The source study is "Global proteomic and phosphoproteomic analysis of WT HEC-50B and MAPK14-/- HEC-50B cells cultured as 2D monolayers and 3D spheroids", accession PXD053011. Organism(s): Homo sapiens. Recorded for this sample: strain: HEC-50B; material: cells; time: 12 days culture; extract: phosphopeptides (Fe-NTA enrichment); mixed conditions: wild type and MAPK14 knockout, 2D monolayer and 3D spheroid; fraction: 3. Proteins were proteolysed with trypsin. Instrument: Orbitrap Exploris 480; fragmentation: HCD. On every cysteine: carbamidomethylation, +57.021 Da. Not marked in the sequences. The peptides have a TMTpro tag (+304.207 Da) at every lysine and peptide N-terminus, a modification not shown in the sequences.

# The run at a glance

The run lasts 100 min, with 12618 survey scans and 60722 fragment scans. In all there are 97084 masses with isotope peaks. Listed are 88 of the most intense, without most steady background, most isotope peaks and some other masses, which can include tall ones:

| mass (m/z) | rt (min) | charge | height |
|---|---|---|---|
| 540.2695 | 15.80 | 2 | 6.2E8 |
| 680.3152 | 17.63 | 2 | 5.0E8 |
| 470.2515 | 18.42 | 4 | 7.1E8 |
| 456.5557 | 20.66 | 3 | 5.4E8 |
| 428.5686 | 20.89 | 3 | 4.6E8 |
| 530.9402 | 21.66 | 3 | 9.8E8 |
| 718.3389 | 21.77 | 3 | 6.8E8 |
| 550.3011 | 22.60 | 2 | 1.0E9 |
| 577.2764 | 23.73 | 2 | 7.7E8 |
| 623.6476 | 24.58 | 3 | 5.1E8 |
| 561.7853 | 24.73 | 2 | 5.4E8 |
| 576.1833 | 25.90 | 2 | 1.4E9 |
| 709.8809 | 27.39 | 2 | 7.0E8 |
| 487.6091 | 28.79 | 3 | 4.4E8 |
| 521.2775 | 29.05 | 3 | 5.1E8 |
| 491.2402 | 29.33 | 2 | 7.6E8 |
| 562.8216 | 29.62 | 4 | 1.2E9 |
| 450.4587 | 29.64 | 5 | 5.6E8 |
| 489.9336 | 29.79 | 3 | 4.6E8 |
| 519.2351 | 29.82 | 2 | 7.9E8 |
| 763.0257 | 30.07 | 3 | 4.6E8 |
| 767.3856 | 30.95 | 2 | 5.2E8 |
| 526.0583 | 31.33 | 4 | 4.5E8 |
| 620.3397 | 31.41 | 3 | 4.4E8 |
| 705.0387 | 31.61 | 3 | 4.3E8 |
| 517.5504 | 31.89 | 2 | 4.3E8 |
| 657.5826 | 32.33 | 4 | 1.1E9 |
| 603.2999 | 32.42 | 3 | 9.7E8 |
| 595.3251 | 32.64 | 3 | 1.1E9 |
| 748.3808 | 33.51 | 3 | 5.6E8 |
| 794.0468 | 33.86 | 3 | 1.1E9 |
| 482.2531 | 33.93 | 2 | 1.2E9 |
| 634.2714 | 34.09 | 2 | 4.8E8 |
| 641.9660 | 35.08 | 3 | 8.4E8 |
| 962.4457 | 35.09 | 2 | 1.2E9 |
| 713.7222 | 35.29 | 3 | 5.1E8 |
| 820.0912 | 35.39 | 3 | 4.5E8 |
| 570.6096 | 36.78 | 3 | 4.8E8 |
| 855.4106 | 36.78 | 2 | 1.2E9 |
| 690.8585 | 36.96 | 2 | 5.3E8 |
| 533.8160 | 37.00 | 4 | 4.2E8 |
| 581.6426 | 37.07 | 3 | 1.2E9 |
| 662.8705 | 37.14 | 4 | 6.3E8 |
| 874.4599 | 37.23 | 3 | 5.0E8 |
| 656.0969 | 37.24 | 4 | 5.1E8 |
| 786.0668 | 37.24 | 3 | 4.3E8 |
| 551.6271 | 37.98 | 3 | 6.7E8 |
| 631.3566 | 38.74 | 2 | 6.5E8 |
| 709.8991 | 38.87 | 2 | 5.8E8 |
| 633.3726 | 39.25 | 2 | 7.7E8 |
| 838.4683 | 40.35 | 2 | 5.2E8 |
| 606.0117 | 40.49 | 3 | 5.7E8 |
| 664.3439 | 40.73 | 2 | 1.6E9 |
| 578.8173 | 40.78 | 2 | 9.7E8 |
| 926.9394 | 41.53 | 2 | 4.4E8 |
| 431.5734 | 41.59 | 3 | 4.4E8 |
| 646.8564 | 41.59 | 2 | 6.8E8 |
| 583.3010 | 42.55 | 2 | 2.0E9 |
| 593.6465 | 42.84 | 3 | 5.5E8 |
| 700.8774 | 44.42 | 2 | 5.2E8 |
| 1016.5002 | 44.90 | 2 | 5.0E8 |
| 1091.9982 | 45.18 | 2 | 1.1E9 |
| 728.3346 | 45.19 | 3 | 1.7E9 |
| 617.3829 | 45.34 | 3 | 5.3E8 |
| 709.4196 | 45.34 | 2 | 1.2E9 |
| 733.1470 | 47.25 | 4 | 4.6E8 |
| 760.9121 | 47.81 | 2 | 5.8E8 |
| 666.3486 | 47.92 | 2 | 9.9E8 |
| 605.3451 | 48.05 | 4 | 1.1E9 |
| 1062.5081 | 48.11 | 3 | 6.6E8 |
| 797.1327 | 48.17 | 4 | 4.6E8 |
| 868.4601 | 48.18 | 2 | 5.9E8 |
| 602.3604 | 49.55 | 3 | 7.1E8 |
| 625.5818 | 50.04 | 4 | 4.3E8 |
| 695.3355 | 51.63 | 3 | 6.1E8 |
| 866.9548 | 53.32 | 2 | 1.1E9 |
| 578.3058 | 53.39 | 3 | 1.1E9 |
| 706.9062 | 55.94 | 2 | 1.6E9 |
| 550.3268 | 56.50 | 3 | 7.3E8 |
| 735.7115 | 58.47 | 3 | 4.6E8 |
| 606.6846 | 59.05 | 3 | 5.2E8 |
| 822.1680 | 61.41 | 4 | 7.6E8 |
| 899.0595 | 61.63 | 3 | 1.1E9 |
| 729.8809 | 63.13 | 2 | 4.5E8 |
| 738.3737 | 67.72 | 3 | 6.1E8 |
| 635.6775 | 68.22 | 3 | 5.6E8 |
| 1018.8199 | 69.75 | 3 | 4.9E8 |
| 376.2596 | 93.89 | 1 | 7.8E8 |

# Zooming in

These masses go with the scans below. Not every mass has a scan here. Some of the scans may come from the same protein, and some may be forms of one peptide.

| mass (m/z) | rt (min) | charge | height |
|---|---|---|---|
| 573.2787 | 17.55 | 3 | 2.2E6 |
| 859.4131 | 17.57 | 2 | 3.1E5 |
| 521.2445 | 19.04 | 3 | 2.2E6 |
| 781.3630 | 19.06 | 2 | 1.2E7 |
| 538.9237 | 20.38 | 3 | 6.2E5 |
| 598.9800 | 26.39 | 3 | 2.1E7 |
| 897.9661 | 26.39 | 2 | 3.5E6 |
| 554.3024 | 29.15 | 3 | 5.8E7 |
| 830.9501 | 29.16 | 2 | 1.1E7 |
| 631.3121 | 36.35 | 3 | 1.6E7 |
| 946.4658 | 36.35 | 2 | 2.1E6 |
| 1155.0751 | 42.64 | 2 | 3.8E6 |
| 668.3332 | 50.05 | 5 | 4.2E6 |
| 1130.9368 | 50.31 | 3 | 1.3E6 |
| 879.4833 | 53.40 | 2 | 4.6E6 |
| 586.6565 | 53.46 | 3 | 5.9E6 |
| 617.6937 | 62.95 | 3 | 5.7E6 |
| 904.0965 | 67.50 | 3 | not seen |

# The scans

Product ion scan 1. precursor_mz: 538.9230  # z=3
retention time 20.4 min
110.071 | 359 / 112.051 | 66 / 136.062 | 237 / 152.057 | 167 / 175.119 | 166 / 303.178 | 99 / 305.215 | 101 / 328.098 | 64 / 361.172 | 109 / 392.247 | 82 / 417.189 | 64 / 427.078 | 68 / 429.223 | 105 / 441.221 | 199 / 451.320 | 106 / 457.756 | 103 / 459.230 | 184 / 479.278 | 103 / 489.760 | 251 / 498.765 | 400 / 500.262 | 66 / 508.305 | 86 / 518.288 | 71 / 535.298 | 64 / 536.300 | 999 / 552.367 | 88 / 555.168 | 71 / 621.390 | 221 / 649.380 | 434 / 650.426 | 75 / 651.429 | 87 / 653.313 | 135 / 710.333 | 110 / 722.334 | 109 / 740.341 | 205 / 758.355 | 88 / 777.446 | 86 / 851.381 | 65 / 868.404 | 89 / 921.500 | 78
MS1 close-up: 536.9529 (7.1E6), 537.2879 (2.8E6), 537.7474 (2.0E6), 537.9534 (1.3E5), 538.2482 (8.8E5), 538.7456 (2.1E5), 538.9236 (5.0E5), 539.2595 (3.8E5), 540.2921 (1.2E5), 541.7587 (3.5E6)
Ion assignments: 536.30 is b3; 649.38 is b4; 110.07 is immonium H; 621.39 is a4; 740.34 is y7-H3PO4; 459.23 is y4-H3PO4; 175.12 is y1; 653.31 is y6-H3PO4; 479.28 is b2; 305.22 is intact tag; 303.18 is y2; 868.40 is y8-H3PO4; 777.45 is b5; 508.31 is a3; 392.25 is b1; 921.50 is b7; 518.29 is b3-H2O
Candidates, best first:
- SSGLQSGHSS(+79.97)QR (tentative)
- SSGLQSGHS(+79.97)SQR (tentative)
The doubt is over which residue is modified.
Source protein: AF4/FMR2 family member 4 (AFF4, Q9UHB7)

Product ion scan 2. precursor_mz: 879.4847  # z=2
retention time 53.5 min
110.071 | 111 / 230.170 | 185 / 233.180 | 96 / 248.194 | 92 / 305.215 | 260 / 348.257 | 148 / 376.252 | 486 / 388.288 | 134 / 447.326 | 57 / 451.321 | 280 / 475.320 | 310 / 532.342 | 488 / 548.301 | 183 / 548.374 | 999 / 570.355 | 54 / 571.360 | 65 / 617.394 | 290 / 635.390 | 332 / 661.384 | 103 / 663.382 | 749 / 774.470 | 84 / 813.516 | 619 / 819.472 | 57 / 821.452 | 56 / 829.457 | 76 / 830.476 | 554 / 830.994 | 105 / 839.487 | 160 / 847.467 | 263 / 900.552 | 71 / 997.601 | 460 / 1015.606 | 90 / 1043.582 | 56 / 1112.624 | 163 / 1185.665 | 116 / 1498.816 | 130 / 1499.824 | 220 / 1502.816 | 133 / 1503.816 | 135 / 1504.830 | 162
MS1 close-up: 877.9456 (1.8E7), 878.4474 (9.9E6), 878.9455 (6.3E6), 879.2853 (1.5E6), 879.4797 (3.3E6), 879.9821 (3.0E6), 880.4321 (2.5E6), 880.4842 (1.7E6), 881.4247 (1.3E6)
Ion assignments: 548.37 is y2; 663.38 is b4; 813.52 is y5-H3PO4; 532.34 is b3; 376.25 is b1; 997.60 is y7-H3PO4; 635.39 is a4; 475.32 is b2; 617.39 is y3-H3PO4; 451.32 is y1; 847.47 is b6; 305.22 is intact tag; 348.26 is a1; 1185.67 is y9-H3PO4; 829.46 is b6-H2O; 900.55 is y6-H3PO4; 447.33 is a2; 819.47 is a6; 1043.58 is b8
Candidates, best first:
- AVGMPSPVS(+79.97)PK (firm)
Source protein: AF4/FMR2 family member 4 (AFF4, Q9UHB7)

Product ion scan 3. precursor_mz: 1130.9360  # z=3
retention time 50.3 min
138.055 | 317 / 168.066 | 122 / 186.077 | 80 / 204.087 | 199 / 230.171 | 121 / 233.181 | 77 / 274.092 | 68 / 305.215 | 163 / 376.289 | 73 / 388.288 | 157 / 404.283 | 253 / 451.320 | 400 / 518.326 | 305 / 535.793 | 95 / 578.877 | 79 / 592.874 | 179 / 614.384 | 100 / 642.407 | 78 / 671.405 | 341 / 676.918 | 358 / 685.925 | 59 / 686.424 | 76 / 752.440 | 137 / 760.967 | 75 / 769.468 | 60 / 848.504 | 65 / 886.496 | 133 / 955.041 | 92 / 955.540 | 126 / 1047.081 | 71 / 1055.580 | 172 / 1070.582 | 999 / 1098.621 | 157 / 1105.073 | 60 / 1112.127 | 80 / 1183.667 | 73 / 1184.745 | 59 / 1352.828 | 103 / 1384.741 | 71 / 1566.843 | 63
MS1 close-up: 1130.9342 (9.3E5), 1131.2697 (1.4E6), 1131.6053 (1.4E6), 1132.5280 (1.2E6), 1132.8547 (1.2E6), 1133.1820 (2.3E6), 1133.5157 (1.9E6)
Ion assignments: 1070.58 is y7; 451.32 is y1; 676.92 is b7-H3PO4++; 671.41 is y3; 518.33 is b2; 404.28 is b1; 592.87 is b5++; 1055.58 is b15-H3PO4++; 305.22 is intact tag; 752.44 is b4; 886.50 is y5; 955.54 is b13-H3PO4++ 13C; 1352.83 is b7-H3PO4; 614.38 is y2; 535.79 is y7++; 955.04 is b13-H3PO4++; 1112.13 is b16-H3PO4++; 642.41 is b6++; 760.97 is b9-H3PO4++; 376.29 is a1; 1183.67 is y8; 1384.74 is y10; 1184.75 is b5
Candidates, best first:
- VNPHKVS(+79.97)PASSVDSNIPSSQGYK (firm)
Source protein: AF4/FMR2 family member 4 (AFF4, Q9UHB7)

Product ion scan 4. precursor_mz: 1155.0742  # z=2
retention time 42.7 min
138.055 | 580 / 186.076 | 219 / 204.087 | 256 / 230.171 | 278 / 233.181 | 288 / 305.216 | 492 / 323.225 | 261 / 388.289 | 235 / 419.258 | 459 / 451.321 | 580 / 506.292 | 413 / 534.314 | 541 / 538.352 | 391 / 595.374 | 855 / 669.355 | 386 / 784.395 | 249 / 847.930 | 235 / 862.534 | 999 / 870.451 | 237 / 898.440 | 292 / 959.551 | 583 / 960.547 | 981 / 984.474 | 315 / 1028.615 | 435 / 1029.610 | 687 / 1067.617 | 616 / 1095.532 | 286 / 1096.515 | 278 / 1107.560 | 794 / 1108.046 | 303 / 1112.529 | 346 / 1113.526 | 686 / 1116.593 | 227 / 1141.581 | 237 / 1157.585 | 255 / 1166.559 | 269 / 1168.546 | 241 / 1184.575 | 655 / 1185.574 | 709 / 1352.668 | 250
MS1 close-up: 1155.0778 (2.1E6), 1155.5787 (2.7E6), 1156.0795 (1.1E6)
Ion assignments: 862.53 is y6; 595.37 is y3; 451.32 is y1; 305.22 is intact tag; 419.26 is b1; 1028.62 is y8-H3PO4; 506.29 is b2; 538.35 is y2; 669.36 is b3; 1112.53 is b7; 984.47 is b6
Candidates, best first:
- NSYNNSQAPS(+79.97)PGLGSK (firm)
Source protein: AF4/FMR2 family member 4 (AFF4, Q9UHB7)

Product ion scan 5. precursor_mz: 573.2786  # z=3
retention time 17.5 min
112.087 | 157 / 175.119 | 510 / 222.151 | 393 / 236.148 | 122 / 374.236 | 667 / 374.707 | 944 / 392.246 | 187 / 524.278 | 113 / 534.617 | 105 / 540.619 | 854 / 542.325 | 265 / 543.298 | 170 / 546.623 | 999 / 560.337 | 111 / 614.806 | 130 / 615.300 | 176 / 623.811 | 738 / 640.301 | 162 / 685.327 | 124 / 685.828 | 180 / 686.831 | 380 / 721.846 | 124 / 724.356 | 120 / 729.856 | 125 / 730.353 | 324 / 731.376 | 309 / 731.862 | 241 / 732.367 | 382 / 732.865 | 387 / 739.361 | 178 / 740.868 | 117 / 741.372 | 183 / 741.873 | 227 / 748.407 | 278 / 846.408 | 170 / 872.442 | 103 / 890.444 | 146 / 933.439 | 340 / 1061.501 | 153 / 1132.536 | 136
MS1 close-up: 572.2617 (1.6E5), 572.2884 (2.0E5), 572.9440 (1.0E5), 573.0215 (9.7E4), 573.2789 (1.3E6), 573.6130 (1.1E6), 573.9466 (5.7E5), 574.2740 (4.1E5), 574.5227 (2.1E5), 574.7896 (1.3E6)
Ion assignments: 374.71 is y6++; 540.62 is parent-H3PO4+++; 623.81 is y11++; 175.12 is y1; 933.44 is y8-NH3; 731.38 is y6-NH3; 748.41 is y6; 542.33 is b3-H3PO4; 615.30 is y11-NH3++; 543.30 is y4-NH3; 846.41 is y7-NH3; 640.30 is b3; 112.09 is immonium R-NH3; 1061.50 is y9-NH3; 1132.54 is y10-NH3; 614.81 is y11-H2O++; 872.44 is b6-H3PO4
Candidates, best first:
- S(+79.97)PAQSDSTTQRR (good)
Source protein: AF4/FMR2 family member 4 (AFF4, Q9UHB7)

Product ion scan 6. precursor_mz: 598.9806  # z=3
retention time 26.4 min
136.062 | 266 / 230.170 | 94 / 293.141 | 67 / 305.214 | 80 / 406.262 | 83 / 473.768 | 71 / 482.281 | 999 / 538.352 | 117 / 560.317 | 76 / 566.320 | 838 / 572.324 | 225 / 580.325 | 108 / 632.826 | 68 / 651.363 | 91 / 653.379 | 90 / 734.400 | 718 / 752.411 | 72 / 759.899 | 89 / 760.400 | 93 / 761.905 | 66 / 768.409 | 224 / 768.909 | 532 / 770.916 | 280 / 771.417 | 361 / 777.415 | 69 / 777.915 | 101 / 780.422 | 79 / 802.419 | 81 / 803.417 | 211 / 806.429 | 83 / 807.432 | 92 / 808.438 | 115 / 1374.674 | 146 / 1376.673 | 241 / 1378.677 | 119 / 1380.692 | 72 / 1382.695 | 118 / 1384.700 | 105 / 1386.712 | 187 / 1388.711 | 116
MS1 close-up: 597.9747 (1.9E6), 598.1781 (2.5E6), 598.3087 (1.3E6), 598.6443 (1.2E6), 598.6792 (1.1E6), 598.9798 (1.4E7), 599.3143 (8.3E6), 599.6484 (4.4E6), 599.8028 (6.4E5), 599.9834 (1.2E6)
Ion assignments: 482.28 is y6++; 566.32 is parent-H3PO4+++; 734.40 is b5-H3PO4; 538.35 is y2; 580.33 is b3; 651.36 is b4; 653.38 is y3; 406.26 is b1; 305.21 is intact tag; 473.77 is y6-NH3++
Candidates, best first:
- TSSAT(+79.97)PGRDSK (firm)
Source protein: AF4/FMR2 family member 4 (AFF4, Q9UHB7)

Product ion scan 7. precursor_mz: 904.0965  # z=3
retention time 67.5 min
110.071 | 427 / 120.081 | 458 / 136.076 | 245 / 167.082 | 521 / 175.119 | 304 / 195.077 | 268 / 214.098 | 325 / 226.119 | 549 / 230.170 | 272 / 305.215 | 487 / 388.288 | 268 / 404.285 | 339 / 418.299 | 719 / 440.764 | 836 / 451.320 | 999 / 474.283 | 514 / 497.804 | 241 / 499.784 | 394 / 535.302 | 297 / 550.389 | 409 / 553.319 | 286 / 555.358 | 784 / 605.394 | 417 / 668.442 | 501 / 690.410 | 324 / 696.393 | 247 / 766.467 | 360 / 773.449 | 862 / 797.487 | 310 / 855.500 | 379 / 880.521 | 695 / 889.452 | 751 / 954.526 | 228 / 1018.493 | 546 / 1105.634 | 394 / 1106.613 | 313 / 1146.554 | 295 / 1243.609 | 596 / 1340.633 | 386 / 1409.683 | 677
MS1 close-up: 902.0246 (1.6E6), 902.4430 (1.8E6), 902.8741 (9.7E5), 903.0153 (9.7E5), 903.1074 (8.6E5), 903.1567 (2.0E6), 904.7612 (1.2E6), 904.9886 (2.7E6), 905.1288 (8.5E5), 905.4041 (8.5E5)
Ion assignments: 440.76 is b5-H3PO4++; 555.36 is b2; 889.45 is y8; 418.30 is b1; 880.52 is b5-H3PO4; 1409.68 is y13-H3PO4; 1243.61 is y11; 226.12 is internal PQ; 1018.49 is y9; 474.28 is y3; 668.44 is b3; 305.22 is intact tag; 110.07 is immonium H; 1105.63 is b7-H3PO4; 797.49 is b4; 175.12 is y1; 1146.55 is y10; 553.32 is b7-H3PO4++
Candidates, best first:
- LHLET(+79.97)PQPS(+79.97)PQEGGSVDIWR (firm)
Source protein: Cdc42 effector protein 2 (CDC42EP2, O14613)

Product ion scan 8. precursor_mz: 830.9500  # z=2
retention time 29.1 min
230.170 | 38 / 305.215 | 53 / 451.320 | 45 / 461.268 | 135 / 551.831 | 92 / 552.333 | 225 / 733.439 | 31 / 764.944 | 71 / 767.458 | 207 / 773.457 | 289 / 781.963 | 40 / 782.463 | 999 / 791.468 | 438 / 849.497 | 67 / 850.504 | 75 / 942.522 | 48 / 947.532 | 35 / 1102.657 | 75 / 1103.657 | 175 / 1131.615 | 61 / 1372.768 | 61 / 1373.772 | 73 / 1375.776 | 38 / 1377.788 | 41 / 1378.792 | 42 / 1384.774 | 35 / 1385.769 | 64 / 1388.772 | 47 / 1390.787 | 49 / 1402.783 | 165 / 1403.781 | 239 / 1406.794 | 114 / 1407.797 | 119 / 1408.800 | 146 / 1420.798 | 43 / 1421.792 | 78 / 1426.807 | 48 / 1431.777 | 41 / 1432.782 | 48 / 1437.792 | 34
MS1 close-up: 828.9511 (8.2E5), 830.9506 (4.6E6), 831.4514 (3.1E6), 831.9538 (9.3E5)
Ion assignments: 461.27 is b2-H3PO4; 551.83 is y7++; 1102.66 is y7; 849.50 is y5; 305.22 is intact tag; 451.32 is y1; 781.96 is parent-H3PO4++
Candidates, best first:
- SS(+79.97)PRPTAEK (good)
Source protein: AF4/FMR2 family member 4 (AFF4, Q9UHB7)

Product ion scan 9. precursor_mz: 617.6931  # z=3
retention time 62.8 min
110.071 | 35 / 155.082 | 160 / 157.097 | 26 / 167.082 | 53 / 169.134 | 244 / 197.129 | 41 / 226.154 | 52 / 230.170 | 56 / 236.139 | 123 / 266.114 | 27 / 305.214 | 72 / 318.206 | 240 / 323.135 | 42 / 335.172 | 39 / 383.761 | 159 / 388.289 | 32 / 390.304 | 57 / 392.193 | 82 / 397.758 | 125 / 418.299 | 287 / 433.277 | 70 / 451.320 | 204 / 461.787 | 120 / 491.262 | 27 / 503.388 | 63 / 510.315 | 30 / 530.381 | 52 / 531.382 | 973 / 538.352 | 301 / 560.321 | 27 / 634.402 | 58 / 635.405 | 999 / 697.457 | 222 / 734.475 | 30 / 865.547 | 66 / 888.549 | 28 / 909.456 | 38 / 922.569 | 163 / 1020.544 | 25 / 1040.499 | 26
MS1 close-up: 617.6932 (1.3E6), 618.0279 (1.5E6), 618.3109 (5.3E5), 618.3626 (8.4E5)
Ion assignments: 635.41 is y3; 531.38 is b2; 538.35 is y2; 418.30 is b1; 169.13 is internal PV-CO; 318.21 is y3++; 697.46 is b4-H3PO4; 451.32 is y1; 922.57 is b7-H3PO4; 155.08 is internal GP; 305.21 is intact tag; 865.55 is b6-H3PO4; 503.39 is a2; 390.30 is a1; 197.13 is internal PV; 734.48 is y4; 888.55 is y6; 1020.54 is b7
Candidates, best first:
- LLPS(+79.97)PAGPVPSK (firm)
Source protein: AF4/FMR2 family member 4 (AFF4, Q9UHB7)

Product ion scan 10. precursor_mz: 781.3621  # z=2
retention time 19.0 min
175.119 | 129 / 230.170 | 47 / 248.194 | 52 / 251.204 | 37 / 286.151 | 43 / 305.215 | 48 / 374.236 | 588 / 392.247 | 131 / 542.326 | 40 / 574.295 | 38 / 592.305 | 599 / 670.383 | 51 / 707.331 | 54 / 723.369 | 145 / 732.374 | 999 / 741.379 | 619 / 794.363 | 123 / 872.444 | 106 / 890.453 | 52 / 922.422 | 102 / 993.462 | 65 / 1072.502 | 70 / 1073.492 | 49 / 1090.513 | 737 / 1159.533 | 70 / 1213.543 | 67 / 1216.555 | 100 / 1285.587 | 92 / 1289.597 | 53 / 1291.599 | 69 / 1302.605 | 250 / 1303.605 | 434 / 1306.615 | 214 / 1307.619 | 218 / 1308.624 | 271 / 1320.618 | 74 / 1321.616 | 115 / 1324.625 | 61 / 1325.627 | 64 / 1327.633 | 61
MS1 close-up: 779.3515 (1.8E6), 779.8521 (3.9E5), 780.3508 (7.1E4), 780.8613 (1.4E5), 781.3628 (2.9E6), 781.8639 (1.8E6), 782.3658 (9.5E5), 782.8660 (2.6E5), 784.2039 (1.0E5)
Ion assignments: 732.37 is parent-H3PO4++; 1090.51 is y10; 592.31 is y5; 175.12 is y1; 794.36 is y7; 872.44 is b6-H3PO4; 922.42 is y8; 1072.50 is y10-H2O; 993.46 is y9; 707.33 is y6; 670.38 is b4-H3PO4; 1073.49 is y10-NH3; 305.22 is intact tag; 286.15 is y2-NH3; 542.33 is b3-H3PO4; 574.30 is y5-H2O
Candidates, best first:
- S(+79.97)PAQSDSTTQR (firm)
Source protein: AF4/FMR2 family member 4 (AFF4, Q9UHB7)

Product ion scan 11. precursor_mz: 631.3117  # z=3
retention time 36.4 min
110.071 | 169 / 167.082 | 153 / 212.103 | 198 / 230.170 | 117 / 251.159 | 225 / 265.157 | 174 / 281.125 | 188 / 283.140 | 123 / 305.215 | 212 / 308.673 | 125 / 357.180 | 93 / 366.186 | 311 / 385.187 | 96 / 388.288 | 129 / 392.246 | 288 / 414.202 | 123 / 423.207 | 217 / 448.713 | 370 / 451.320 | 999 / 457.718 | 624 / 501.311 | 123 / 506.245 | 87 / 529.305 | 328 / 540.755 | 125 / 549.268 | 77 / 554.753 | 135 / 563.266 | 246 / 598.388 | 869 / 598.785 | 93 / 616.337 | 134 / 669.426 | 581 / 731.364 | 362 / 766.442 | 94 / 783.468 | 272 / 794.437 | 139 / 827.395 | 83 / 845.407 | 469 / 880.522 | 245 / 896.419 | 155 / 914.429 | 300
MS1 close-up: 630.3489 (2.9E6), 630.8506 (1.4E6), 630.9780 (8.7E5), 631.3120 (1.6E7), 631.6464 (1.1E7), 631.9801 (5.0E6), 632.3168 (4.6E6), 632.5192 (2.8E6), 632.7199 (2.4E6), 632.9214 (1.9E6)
Ion assignments: 451.32 is y1; 598.39 is y2; 457.72 is b6-H3PO4++; 669.43 is y3; 845.41 is b5; 731.36 is b4; 529.31 is b2; 366.19 is b4++; 914.43 is b6-H3PO4; 392.25 is b1; 783.47 is y4; 563.27 is b8-H3PO4++; 880.52 is y5; 423.21 is b5++; 305.22 is intact tag; 212.10 is internal PN; 265.16 is b2++; 110.07 is immonium H; 616.34 is b3; 308.67 is b3++; 414.20 is b5-H2O++; 283.14 is internal PNA; 501.31 is a2; 766.44 is y4-NH3; 598.79 is b9-H3PO4++; 357.18 is b4-H2O++; 506.25 is b7-H3PO4++; 827.40 is b5-H2O
Candidates, best first:
- SHSDNS(+79.97)PNAFK (firm)
Source protein: Sorbin and SH3 domain-containing protein 2 (SORBS2, O94875)

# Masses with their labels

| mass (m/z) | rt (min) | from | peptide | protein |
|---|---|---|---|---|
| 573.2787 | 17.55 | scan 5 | S(+79.97)PAQSDSTTQRR | AFF4 |
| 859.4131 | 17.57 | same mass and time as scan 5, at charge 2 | S(+79.97)PAQSDSTTQRR | AFF4 |
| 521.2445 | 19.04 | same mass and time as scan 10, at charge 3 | S(+79.97)PAQSDSTTQR | AFF4 |
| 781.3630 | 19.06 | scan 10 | S(+79.97)PAQSDSTTQR | AFF4 |
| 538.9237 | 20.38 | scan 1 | SSGLQSGHSS(+79.97)QR (site uncertain) | AFF4 |
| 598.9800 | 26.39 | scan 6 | TSSAT(+79.97)PGRDSK | AFF4 |
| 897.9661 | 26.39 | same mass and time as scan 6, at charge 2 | TSSAT(+79.97)PGRDSK | AFF4 |
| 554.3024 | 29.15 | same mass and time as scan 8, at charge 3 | SS(+79.97)PRPTAEK | AFF4 |
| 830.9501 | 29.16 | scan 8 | SS(+79.97)PRPTAEK | AFF4 |
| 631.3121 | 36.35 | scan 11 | SHSDNS(+79.97)PNAFK | SORBS2 |
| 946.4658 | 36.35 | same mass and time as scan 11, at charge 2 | SHSDNS(+79.97)PNAFK | SORBS2 |
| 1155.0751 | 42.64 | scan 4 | NSYNNSQAPS(+79.97)PGLGSK | AFF4 |
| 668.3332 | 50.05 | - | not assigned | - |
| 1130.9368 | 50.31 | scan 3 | VNPHKVS(+79.97)PASSVDSNIPSSQGYK | AFF4 |
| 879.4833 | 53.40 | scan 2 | AVGMPSPVS(+79.97)PK | AFF4 |
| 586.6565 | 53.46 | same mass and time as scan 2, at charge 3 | AVGMPSPVS(+79.97)PK | AFF4 |
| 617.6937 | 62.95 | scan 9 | LLPS(+79.97)PAGPVPSK | AFF4 |
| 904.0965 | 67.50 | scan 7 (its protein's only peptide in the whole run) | LHLET(+79.97)PQPS(+79.97)PQEGGSVDIWR | CDC42EP2 (rests on one peptide) |

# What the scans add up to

- Scans 1, 2, 3, 4, 5, 6, 8, 9 and 10: 9 peptides of AF4/FMR2 family member 4 (AFF4, Q9UHB7). These scans cover residues 124-135, 481-503, 524-534, 549-560, 619-627, 811-822 and 1034-1060 of its 1163 residues.